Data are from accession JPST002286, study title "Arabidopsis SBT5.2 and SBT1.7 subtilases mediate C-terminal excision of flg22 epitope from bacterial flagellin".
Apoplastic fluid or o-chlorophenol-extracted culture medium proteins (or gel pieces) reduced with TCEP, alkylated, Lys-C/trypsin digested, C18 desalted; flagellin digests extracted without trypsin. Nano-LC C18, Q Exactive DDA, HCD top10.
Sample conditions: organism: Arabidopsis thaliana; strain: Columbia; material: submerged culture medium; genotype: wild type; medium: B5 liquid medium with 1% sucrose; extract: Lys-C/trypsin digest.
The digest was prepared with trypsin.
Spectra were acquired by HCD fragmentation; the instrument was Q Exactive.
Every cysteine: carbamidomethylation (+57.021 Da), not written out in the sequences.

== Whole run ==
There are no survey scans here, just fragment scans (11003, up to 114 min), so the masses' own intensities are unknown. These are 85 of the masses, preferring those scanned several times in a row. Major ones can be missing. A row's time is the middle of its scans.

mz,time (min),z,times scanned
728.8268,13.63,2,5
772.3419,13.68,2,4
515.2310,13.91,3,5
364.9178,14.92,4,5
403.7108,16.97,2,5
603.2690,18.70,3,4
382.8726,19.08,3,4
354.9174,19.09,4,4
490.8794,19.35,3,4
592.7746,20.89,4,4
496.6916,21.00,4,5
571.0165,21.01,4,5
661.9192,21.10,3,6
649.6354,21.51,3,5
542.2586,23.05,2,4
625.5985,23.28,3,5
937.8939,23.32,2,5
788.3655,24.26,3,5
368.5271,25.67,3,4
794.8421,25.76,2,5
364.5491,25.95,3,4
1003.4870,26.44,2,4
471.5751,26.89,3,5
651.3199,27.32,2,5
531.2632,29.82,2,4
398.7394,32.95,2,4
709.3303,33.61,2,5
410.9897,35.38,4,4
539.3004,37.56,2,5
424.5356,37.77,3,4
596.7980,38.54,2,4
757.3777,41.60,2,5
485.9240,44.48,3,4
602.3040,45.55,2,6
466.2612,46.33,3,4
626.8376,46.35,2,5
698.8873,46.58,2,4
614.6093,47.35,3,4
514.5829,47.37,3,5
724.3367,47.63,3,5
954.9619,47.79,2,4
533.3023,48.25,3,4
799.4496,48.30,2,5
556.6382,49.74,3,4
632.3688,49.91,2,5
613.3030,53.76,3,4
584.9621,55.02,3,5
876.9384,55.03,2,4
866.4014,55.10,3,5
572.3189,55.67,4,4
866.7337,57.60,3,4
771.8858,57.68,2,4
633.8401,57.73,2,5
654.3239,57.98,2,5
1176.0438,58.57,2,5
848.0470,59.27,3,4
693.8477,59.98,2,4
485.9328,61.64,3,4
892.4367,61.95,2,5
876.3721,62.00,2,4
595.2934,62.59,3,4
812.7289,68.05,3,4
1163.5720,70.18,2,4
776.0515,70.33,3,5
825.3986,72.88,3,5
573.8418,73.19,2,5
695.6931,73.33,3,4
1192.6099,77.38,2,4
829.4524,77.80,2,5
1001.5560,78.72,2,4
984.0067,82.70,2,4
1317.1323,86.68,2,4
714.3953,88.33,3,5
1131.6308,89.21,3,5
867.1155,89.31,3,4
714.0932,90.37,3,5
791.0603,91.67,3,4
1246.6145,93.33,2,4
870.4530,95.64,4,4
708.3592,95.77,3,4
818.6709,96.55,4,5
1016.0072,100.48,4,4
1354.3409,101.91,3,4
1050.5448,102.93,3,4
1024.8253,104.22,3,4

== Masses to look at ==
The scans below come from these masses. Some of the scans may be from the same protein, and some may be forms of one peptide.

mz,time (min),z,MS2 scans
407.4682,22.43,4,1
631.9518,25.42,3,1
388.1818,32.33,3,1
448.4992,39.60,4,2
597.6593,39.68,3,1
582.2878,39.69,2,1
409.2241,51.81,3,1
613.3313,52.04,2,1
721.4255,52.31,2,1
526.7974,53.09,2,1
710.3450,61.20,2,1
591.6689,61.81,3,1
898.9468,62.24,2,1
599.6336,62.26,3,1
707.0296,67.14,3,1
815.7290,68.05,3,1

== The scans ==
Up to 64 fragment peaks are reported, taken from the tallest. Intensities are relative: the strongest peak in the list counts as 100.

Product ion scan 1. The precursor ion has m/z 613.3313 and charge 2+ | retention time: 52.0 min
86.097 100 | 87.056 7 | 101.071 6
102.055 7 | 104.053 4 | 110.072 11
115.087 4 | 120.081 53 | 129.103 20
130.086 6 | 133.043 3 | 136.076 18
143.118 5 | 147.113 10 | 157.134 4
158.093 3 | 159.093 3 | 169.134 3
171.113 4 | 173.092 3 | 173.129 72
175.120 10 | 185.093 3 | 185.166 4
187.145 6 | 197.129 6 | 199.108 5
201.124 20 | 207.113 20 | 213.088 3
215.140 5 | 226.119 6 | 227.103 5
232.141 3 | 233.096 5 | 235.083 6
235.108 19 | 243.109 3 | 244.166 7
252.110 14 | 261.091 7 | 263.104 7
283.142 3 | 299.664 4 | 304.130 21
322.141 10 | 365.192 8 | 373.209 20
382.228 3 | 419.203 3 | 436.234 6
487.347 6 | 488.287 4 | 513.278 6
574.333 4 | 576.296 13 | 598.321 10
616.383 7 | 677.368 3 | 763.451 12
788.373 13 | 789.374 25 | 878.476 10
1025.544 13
Peptide: SIFDFEAIRK (0.99)
From: Probable phosphoglucomutase, cytoplasmic 1 (At1g23190, O49299, Arabidopsis thaliana)
Fragment annotation:
  147.11 y1+
  616.38 y5+
  763.45 y6+
  382.23 y6++
  878.48 y7+
  1025.54 y8+
  513.28 y8++
  201.12 b2+
  129.10 y1-H2O+
  130.09 y1-NH3+
  173.13 a2+
  235.11 internal-FD-CO
  263.10 internal-FD
  86.10 imm L/I
  102.06 imm E
  120.08 imm F

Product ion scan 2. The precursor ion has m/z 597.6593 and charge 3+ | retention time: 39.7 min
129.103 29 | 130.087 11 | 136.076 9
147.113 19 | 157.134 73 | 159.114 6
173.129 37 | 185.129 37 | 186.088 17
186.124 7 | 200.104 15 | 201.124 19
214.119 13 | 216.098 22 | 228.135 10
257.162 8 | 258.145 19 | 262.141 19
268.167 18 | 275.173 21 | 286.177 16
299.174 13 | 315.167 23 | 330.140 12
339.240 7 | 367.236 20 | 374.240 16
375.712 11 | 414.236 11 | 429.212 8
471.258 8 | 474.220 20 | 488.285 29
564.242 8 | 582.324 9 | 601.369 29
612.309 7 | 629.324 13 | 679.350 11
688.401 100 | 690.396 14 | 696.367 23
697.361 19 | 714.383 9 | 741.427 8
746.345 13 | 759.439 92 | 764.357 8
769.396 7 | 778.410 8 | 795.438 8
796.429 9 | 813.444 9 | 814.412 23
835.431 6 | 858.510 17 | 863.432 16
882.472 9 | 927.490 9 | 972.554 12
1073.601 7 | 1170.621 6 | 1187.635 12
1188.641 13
Peptide: ANLLHALTNAGIKPDDK (0.90)
From: Ribonuclease 3 (RNS3, P42815, Arabidopsis thaliana)
Fragment annotation:
  147.11 y1+
  262.14 y2+
  474.22 y4+
  186.09 b2+
  299.17 b3+
  129.10 y1-H2O+
  130.09 y1-NH3+

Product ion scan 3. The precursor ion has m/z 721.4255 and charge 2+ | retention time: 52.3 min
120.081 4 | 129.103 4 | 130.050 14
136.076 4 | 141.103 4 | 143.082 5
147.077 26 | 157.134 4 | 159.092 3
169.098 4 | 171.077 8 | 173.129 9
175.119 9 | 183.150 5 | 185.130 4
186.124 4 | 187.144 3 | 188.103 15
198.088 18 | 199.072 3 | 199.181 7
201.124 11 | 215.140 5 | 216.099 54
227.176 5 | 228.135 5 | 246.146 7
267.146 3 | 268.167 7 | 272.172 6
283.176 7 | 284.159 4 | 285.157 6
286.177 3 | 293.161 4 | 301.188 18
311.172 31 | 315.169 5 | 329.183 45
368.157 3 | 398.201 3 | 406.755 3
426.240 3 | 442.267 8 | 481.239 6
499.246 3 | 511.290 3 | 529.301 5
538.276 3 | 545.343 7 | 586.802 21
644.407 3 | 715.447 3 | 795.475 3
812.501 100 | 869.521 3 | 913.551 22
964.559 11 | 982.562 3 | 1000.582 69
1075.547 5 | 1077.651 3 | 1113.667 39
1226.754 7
Peptide: NTLLSTPAVSAVIR (0.99)
From: Probable phosphoglucomutase, cytoplasmic 1 (At1g23190, O49299, Arabidopsis thaliana)
Fragment annotation:
  175.12 y1+
  545.34 y5+
  644.41 y6+
  715.45 y7+
  812.50 y8+
  406.76 y8++
  913.55 y9+
  1000.58 y10+
  1113.67 y11+
  1226.75 y12+
  216.10 b2+
  329.18 b3+
  442.27 b4+
  529.30 b5+
  795.48 y8-NH3+
  982.56 y10-H2O+
  198.09 b2-H2O+
  199.07 b2-NH3+
  311.17 b3-H2O+
  511.29 b5-H2O+
  188.10 a2+
  301.19 a3+
  141.10 internal-PA-CO
  169.10 internal-PA
  173.13 internal-LS-CO
  187.14 internal-TL-CO
  199.18 internal-LL-CO
  201.12 internal-LS
  215.14 internal-TL
  227.18 internal-LL
  268.17 internal-PAV

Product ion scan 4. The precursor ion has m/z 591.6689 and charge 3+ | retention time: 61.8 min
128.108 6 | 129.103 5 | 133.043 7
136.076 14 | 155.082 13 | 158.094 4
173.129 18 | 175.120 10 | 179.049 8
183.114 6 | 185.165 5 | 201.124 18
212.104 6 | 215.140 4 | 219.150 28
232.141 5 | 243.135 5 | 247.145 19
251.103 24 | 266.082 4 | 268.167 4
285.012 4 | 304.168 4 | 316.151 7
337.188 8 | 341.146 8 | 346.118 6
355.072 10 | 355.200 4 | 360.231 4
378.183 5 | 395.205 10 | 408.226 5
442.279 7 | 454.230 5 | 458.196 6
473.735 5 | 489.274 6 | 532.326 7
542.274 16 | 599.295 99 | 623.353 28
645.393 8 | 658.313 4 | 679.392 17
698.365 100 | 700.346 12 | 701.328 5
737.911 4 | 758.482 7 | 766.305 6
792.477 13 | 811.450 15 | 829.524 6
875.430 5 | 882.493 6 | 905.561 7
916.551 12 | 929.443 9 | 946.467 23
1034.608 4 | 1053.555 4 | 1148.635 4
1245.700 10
Peptide: VTVDLPNELLFSAAKR (0.99)
From: glucan endo-1,3-beta-D-glucosidase (Q9SHZ2, Arabidopsis thaliana)
Fragment annotation:
  175.12 y1+
  532.33 y5+
  679.39 y6+
  792.48 y7+
  905.56 y8+
  1034.61 y9+
  1245.70 y11+
  623.35 y11++
  201.12 b2+
  158.09 y1-NH3+
  183.11 b2-H2O+
  173.13 a2+

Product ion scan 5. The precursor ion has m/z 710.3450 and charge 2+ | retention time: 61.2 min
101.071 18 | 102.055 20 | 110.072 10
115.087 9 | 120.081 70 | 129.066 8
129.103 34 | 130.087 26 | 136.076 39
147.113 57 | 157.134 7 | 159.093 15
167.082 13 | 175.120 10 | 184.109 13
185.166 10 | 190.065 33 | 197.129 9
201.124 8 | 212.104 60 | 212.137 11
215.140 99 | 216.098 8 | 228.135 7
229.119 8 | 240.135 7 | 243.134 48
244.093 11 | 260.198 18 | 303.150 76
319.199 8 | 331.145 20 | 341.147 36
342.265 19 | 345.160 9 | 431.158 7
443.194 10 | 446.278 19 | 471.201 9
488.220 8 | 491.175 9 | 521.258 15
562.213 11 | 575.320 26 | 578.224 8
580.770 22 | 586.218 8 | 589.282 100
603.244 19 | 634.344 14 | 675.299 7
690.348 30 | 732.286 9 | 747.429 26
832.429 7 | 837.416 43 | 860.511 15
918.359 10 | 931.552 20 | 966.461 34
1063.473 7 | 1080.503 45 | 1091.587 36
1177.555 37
Peptide: LEPNEFDEWIK (0.99)
From: Probable calcium-binding protein CML13 (CML13, Q94AZ4, Arabidopsis thaliana)
Fragment annotation:
  147.11 y1+
  260.20 y2+
  446.28 y3+
  575.32 y4+
  690.35 y5+
  837.42 y6+
  966.46 y7+
  1080.50 y8+
  1177.56 y9+
  589.28 y9++
  243.13 b2+
  129.10 y1-H2O+
  130.09 y1-NH3+
  1063.47 y8-NH3+
  580.77 y9-NH3++
  215.14 a2+
  184.11 internal-PN-CO
  212.10 internal-PN
  216.10 internal-NE-CO
  244.09 internal-NE
  341.15 internal-EPN
  431.16 internal-DEW
  578.22 internal-FDEW
  603.24 internal-PNEFD
  732.29 internal-PNEFDE
  102.06 imm E
  120.08 imm F
  159.09 imm W

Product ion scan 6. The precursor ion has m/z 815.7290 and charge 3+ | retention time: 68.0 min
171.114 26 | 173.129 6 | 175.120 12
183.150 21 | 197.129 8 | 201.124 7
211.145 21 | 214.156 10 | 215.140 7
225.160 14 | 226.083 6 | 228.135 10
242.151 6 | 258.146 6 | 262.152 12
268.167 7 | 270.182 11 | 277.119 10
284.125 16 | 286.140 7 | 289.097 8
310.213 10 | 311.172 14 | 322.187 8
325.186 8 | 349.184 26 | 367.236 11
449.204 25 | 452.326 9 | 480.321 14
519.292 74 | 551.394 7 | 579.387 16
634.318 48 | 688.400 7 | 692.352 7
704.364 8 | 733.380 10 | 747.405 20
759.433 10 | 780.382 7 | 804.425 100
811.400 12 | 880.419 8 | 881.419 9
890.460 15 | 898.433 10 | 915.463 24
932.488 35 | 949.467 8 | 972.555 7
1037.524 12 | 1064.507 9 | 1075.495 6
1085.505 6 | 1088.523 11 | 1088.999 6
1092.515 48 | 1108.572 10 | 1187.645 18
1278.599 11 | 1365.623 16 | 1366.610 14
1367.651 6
Peptide: GLVPLVGSNNESWCQGLDGLSSR (0.99)
From: Fructose-bisphosphate aldolase 2, chloroplastic (FBA2, Q944G9, Arabidopsis thaliana)
Fragment annotation:
  175.12 y1+
  262.15 y2+
  349.18 y3+
  519.29 y5+
  634.32 y6+
  747.41 y7+
  804.43 y8+
  932.49 y9+
  1092.52 y10+
  1278.60 y11+
  1365.62 y12+
  1088.52 y20++
  171.11 b2+
  270.18 b3+
  367.24 b4+
  480.32 b5+
  579.39 b6+
  915.46 y9-NH3+
  1075.50 y10-NH3+
  452.33 a5+
  551.39 a6+
  173.13 internal-LS-CO
  183.15 internal-PL-CO
  197.13 internal-VP
  201.12 internal-LS
  211.15 internal-PL
  258.15 internal-GLS
  286.14 internal-GLD
  289.10 internal-CQ
  310.21 internal-LVP

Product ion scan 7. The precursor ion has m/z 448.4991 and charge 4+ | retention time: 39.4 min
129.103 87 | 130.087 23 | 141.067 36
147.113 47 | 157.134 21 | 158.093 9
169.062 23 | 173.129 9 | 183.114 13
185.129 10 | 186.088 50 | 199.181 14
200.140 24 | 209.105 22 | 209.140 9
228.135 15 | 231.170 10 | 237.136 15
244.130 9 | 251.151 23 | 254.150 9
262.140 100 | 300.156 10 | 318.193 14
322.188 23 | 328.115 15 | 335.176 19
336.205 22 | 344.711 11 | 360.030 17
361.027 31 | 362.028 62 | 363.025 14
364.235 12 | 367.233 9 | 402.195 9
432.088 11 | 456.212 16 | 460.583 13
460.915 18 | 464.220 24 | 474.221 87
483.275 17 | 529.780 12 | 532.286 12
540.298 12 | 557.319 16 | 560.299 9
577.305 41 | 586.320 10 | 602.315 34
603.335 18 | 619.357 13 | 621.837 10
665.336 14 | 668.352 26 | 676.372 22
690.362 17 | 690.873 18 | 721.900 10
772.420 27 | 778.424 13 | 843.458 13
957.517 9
Same neutral mass as scan 2, in a different charge state and at about the same time. The peaks in common include scan 2's b2+, y1+, y2+ and y4+.
Peptide: ANLLHALTNAGIKPDDK (0.99)
From: Ribonuclease 3 (RNS3, P42815, Arabidopsis thaliana)
Fragment annotation:
  147.11 y1+
  262.14 y2+
  474.22 y4+
  602.32 y5+
  772.42 y7+
  843.46 y8+
  529.78 y10++
  586.32 y11++
  621.84 y12++
  690.36 y13++
  460.58 y13+++
  186.09 b2+
  129.10 y1-H2O+
  130.09 y1-NH3+
  244.13 y2-H2O+
  456.21 y4-H2O+
  169.06 b2-NH3+
  532.29 b5-NH3+
  158.09 a2+
  157.13 internal-AL-CO
  185.13 internal-AL
  200.14 internal-NL-CO
  209.11 internal-HA
  228.14 internal-NL
  251.15 internal-LH
  322.19 internal-LHA
  328.12 internal-PDD
  364.24 internal-LLH
  460.92 y13+++ iso1
Likely co-fragmented peptide: HVVFGQVIEGMK (3+, m/z 448.58): b2+ 237.14, y3+ 335.18, b3+ 336.21, y4+ 464.22, b4+ 483.28, b5+ 540.30, y5+ 577.31, b6+ 668.35, y6+ 676.37

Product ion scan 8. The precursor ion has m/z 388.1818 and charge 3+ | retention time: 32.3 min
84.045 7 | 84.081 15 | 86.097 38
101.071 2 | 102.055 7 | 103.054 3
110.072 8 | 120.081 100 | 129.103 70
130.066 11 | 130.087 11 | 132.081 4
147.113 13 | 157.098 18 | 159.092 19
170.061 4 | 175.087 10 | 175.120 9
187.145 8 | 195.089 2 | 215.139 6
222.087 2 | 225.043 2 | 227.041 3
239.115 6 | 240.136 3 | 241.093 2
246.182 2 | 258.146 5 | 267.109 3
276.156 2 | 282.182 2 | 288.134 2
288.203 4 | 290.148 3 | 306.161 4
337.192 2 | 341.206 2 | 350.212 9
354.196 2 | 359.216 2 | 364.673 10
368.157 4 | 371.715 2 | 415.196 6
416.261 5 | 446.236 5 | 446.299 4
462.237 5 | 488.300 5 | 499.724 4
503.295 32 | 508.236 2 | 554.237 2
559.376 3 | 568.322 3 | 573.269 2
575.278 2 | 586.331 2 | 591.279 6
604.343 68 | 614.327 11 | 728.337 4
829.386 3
Peptide: FWTHEWEK (0.99)
From: Ribonuclease 3 (RNS3, P42815, Arabidopsis thaliana)
Fragment annotation:
  147.11 y1+
  276.16 y2+
  462.24 y3+
  591.28 y4+
  728.34 y5+
  364.67 y5++
  829.39 y6+
  415.20 y6++
  508.24 y7++
  129.10 y1-H2O+
  130.09 y1-NH3+
  258.15 y2-H2O+
  573.27 y4-H2O+
  499.72 y7-NH3++
  306.16 a2+
  368.16 internal-THE
  554.24 internal-WTHE
  84.05 imm E-H2O
  84.08 imm K-NH3
  102.06 imm E
  110.07 imm H
  120.08 imm F
  159.09 imm W

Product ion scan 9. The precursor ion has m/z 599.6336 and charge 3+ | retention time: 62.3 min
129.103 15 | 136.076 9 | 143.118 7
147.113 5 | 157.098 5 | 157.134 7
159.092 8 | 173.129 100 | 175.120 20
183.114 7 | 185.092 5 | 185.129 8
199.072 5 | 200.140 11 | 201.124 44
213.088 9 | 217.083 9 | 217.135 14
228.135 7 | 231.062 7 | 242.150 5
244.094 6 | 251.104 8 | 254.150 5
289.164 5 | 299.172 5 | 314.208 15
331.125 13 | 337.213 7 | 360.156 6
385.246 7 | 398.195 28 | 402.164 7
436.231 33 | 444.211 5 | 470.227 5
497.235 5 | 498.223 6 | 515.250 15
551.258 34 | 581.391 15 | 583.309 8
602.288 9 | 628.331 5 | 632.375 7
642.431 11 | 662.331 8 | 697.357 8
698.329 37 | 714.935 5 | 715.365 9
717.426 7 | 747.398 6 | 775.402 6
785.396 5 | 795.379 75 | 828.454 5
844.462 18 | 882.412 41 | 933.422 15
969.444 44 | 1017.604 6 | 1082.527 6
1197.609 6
Peptide: SIIASENLSSPFDFNR (0.99)
From: Probable calcium-binding protein CML13 (CML13, Q94AZ4, Arabidopsis thaliana)
Fragment annotation:
  175.12 y1+
  289.16 y2+
  436.23 y3+
  551.26 y4+
  698.33 y5+
  795.38 y6+
  398.20 y6++
  882.41 y7+
  969.44 y8+
  1082.53 y9+
  201.12 b2+
  314.21 b3+
  385.25 b4+
  715.37 b7+
  828.45 b8+
  183.11 b2-H2O+
  583.31 b6-H2O+
  697.36 b7-H2O+
  173.13 a2+
  157.10 internal-SP-CO
  157.13 internal-IA-CO
  185.09 internal-SP
  185.13 internal-IA
  199.07 internal-SE-H2O
  200.14 internal-NL-CO
  217.08 internal-SE
  228.14 internal-NL
  244.09 internal-EN
  331.13 internal-SEN
  360.16 internal-PFD
  402.16 internal-ASEN
  444.21 internal-SENL

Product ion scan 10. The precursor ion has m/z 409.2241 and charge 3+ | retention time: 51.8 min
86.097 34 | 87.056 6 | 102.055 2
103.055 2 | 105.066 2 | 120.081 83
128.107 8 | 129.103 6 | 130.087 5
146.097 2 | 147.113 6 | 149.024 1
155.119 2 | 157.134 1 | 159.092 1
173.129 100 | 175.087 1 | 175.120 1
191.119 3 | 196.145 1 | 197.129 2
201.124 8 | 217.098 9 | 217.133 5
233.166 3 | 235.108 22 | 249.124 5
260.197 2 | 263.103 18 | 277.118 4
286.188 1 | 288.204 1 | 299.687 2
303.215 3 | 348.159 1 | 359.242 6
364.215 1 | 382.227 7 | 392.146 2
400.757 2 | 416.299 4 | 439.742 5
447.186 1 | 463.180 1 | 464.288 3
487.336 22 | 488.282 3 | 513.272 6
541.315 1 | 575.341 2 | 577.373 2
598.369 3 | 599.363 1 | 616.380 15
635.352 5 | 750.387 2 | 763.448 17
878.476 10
The same neutral mass as scan 1, in a different charge state and at about the same time. Shared peaks include scan 1's b2+, y1+, y5+, y6+, y6++, y7+ and y8++.
Peptide: SIFDFEAIRK (0.99)
From: Probable phosphoglucomutase, cytoplasmic 1 (At1g23190, O49299, Arabidopsis thaliana)
Fragment annotation:
  147.11 y1+
  303.22 y2+
  416.30 y3+
  487.34 y4+
  616.38 y5+
  763.45 y6+
  382.23 y6++
  878.48 y7+
  439.74 y7++
  513.27 y8++
  201.12 b2+
  129.10 y1-H2O+
  130.09 y1-NH3+
  286.19 y2-NH3+
  598.37 y5-H2O+
  299.69 y5-H2O++
  173.13 a2+
  235.11 internal-FD-CO
  249.12 internal-FE-CO
  263.10 internal-FD
  277.12 internal-FE
  348.16 internal-FEA
  392.15 internal-DFE
  463.18 internal-DFEA
  86.10 imm L/I
  102.06 imm E
  120.08 imm F

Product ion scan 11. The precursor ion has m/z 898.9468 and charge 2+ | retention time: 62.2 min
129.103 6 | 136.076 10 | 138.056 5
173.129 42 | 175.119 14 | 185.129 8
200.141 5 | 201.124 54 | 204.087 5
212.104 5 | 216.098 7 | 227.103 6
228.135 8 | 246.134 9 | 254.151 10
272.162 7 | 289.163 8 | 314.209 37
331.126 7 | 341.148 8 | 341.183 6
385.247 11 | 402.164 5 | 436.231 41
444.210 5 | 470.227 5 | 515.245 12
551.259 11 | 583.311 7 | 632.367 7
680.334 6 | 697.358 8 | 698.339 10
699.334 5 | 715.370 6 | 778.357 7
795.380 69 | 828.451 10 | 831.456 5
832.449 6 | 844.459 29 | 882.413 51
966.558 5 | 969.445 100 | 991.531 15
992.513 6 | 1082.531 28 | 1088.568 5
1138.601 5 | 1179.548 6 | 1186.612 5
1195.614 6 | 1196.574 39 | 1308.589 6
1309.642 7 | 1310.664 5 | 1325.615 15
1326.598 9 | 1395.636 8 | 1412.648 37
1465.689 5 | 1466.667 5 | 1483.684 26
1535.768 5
Same neutral mass as scan 9, at another charge and at about the same time. Shared peaks include scan 9's y1+, y2+, y3+, y4+, y6+, y7+, y8+ and y9+.
Peptide: SIIASENLSSPFDFNR (0.99)
From: Probable calcium-binding protein CML13 (CML13, Q94AZ4, Arabidopsis thaliana)
Fragment annotation:
  175.12 y1+
  289.16 y2+
  436.23 y3+
  551.26 y4+
  795.38 y6+
  882.41 y7+
  969.45 y8+
  1082.53 y9+
  1196.57 y10+
  1325.62 y11+
  1412.65 y12+
  1483.68 y13+
  201.12 b2+
  314.21 b3+
  385.25 b4+
  715.37 b7+
  828.45 b8+
  778.36 y6-NH3+
  1179.55 y10-NH3+
  1308.59 y11-NH3+
  1466.67 y13-NH3+
  583.31 b6-H2O+
  697.36 b7-H2O+
  173.13 a2+
  185.13 internal-IA
  200.14 internal-NL-CO
  228.14 internal-NL
  254.15 internal-IAS-H2O
  272.16 internal-IAS
  331.13 internal-SEN
  402.16 internal-ASEN
  444.21 internal-SENL

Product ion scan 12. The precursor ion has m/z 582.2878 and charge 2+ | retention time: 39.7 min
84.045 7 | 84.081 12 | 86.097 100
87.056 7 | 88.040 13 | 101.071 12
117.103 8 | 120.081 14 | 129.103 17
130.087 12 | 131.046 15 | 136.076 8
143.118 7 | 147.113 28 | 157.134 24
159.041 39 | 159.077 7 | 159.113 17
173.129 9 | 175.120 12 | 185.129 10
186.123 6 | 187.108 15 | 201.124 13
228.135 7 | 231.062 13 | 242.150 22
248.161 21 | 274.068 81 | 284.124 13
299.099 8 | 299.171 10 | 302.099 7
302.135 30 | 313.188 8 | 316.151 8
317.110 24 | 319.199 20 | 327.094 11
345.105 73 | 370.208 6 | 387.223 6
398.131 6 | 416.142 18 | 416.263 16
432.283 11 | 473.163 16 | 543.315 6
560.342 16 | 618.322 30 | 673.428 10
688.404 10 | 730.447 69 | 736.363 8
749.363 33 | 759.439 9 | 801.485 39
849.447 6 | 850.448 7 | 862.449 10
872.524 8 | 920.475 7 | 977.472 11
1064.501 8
Peptide: VSDLMSDLQR (0.99)
From: Ribonuclease 3 (RNS3, P42815, Arabidopsis thaliana)
Fragment annotation:
  175.12 y1+
  416.26 y3+
  618.32 y5+
  749.36 y6+
  862.45 y7+
  977.47 y8+
  1064.50 y9+
  187.11 b2+
  302.14 b3+
  284.12 b3-H2O+
  159.11 a2+
  316.15 internal-SDL
  84.05 imm Q-NH3
  86.10 imm L/I
  88.04 imm D
  101.07 imm Q

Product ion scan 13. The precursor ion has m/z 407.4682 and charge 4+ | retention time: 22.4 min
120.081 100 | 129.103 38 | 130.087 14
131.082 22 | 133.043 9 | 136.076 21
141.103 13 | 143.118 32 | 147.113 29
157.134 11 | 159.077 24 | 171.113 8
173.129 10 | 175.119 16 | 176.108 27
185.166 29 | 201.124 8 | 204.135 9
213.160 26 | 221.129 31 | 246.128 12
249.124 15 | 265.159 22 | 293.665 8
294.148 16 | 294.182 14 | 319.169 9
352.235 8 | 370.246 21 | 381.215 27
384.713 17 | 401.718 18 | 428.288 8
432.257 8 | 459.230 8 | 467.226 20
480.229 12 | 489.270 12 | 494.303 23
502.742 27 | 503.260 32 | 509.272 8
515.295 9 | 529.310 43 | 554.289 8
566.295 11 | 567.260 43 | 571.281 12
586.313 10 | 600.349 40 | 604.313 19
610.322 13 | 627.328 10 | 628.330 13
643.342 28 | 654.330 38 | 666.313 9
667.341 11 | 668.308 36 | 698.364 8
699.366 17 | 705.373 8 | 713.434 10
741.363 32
Peptide: not identified

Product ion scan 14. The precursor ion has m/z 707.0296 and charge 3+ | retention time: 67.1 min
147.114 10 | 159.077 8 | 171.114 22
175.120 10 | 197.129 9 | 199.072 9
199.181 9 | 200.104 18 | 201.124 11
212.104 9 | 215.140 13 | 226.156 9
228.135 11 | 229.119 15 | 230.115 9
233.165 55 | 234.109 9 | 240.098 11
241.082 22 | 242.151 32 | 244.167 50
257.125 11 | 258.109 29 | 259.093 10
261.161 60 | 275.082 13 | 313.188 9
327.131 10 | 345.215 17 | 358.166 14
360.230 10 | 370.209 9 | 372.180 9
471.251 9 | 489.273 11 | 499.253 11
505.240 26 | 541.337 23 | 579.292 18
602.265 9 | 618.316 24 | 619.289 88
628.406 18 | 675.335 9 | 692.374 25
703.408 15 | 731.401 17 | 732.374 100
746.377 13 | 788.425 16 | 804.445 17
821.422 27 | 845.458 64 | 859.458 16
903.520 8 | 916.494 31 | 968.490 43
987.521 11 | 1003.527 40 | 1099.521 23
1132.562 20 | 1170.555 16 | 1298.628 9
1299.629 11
Peptide: IFVEELGAQESALLNCTPK (0.99)
From: Probable phosphoglucomutase, cytoplasmic 1 (At1g23190, O49299, Arabidopsis thaliana)
Fragment annotation:
  147.11 y1+
  244.17 y2+
  345.22 y3+
  619.29 y5+
  732.37 y6+
  845.46 y7+
  916.49 y8+
  1003.53 y9+
  1132.56 y10+
  261.16 b2+
  360.23 b3+
  489.27 b4+
  618.32 b5+
  731.40 b6+
  788.43 b7+
  859.46 b8+
  987.52 b9+
  226.16 y2-H2O+
  602.27 y5-NH3+
  233.17 a2+
  703.41 a6+
  159.08 internal-SA
  171.11 internal-LG
  200.10 internal-AQ
  201.12 internal-VE-CO
  228.14 internal-LN
  229.12 internal-VE
  230.12 internal-QE-CO
  240.10 internal-QE-H2O
  241.08 internal-EE-H2O
  242.15 internal-LGA
  257.13 internal-GAQ
  258.11 internal-QE
  259.09 internal-EE
  275.08 internal-NC
  370.21 internal-LGAQ
  372.18 internal-EEL
  471.25 internal-VEEL

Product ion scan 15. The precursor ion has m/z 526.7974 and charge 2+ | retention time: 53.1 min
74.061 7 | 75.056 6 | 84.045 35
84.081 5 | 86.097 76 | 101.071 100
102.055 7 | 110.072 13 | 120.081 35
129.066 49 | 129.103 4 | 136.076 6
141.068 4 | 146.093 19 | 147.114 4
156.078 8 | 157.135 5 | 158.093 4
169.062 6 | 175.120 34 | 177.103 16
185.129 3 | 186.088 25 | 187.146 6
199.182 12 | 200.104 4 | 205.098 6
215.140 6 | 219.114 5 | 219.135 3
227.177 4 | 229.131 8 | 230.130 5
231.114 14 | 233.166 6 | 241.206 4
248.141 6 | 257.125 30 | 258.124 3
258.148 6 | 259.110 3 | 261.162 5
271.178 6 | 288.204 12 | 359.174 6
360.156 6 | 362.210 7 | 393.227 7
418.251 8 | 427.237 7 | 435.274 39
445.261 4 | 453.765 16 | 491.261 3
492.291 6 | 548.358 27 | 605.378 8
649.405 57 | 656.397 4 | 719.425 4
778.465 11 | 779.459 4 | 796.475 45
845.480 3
Peptide: AGQFTLFIR (0.99)
From: Fasciclin-like arabinogalactan protein 11 (FLA11, Q8LEJ6, Arabidopsis thaliana)
Fragment annotation:
  175.12 y1+
  288.20 y2+
  435.27 y3+
  548.36 y4+
  649.41 y5+
  796.48 y6+
  129.07 b2+
  257.13 b3+
  158.09 y1-NH3+
  271.18 y2-NH3+
  418.25 y3-NH3+
  778.47 y6-H2O+
  453.77 y7-H2O++
  101.07 a2+
  229.13 a3+
  186.09 internal-GQ
  187.15 internal-TL-CO
  215.14 internal-TL
  233.17 internal-LF-CO
  261.16 internal-LF
  362.21 internal-FTL
  74.06 imm T
  84.05 imm Q-NH3
  86.10 imm L/I
  120.08 imm F

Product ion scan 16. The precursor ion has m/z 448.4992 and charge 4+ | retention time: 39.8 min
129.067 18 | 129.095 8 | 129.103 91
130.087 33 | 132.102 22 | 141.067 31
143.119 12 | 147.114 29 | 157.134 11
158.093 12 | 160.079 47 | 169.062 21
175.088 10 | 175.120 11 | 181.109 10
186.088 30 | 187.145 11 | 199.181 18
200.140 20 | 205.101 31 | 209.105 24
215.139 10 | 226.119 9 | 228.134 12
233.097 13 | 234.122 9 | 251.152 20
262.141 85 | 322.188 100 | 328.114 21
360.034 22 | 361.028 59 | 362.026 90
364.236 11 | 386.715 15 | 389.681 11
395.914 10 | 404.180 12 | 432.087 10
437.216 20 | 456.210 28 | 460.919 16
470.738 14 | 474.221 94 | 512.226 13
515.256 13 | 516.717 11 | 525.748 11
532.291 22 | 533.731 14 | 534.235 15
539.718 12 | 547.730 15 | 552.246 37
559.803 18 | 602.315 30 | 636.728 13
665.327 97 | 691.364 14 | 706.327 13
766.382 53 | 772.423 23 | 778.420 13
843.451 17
The same precursor as scan 7 and at about the same time. The peaks in common include scan 7's b2+, y1+, y2+, y4+, y5+ and y7+.
Peptide: ANLLHALTNAGIKPDDK (0.90)
From: Ribonuclease 3 (RNS3, P42815, Arabidopsis thaliana)
Fragment annotation:
  147.11 y1+
  262.14 y2+
  474.22 y4+
  602.32 y5+
  772.42 y7+
  386.72 y7++
  186.09 b2+
  129.10 y1-H2O+
  130.09 y1-NH3+
  456.21 y4-H2O+
  470.74 y9-NH3++
  169.06 b2-NH3+
  532.29 b5-NH3+
  158.09 a2+
  322.19 internal-LHA
  328.11 internal-PDD
  364.24 internal-LLH

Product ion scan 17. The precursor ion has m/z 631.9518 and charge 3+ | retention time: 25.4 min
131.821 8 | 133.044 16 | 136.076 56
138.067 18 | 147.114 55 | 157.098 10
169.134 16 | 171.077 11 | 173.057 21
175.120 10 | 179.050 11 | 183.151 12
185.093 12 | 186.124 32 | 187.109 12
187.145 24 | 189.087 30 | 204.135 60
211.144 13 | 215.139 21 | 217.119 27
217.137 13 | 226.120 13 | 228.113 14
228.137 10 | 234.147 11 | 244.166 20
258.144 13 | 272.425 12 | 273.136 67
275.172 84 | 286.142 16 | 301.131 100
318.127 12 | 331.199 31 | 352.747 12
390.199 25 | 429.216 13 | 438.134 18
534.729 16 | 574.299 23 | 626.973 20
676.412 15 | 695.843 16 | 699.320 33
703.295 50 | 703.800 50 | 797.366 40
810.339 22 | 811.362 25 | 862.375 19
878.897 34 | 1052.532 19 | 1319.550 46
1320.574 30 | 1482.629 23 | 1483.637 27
Peptide: HYYTRYDYENVDAGK (0.99)
From: Probable phosphoglucomutase, cytoplasmic 1 (At1g23190, O49299, Arabidopsis thaliana)
Fragment annotation:
  147.11 y1+
  204.14 y2+
  275.17 y3+
  390.20 y4+
  797.37 y13++
  878.90 y14++
  301.13 b2+
  703.30 b10++
  810.34 b12++
  186.12 y2-H2O+
  187.11 y2-NH3+
  258.14 y3-NH3+
  273.14 a2+
  286.14 internal-VDA
  136.08 imm Y
  703.80 b10++ iso1

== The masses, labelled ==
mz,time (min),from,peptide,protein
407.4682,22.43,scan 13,unknown,-
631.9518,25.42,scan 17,HYYTRYDYENVDAGK,At1g23190
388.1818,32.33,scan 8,FWTHEWEK,RNS3
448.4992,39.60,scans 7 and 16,ANLLHALTNAGIKPDDK,RNS3
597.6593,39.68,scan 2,ANLLHALTNAGIKPDDK,RNS3
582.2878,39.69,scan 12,VSDLMSDLQR,RNS3
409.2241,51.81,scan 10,SIFDFEAIRK,At1g23190
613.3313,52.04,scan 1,SIFDFEAIRK,At1g23190
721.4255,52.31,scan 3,NTLLSTPAVSAVIR,At1g23190
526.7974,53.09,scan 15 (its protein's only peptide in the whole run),AGQFTLFIR,FLA11 (rests on one peptide)
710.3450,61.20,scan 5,LEPNEFDEWIK,CML13
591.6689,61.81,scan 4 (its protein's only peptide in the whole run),VTVDLPNELLFSAAKR,"glucan endo-1,3-beta-D-glucosidase (Q9SHZ2) (rests on one peptide)"
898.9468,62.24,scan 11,SIIASENLSSPFDFNR,CML13
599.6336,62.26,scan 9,SIIASENLSSPFDFNR,CML13
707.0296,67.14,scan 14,IFVEELGAQESALLNCTPK,At1g23190
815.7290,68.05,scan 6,GLVPLVGSNNESWCQGLDGLSSR,FBA2

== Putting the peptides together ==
- Scans 1, 3, 10, 14 and 17: 4 peptides of Probable phosphoglucomutase, cytoplasmic 1 (At1g23190, O49299, Arabidopsis thaliana). These scans cover residues 91-104, 206-215, 240-258 and 443-457 of its 583 residues.
- Scans 2, 7, 8, 12 and 16: 3 peptides of Ribonuclease 3 (RNS3, P42815, Arabidopsis thaliana). These scans cover residues 83-92, 107-114 and 139-155 of its 222 residues.
- Scans 5, 9 and 11: 2 peptides of Probable calcium-binding protein CML13 (CML13, Q94AZ4, Arabidopsis thaliana). These scans cover residues 52-67 and 116-126 of its 148 residues.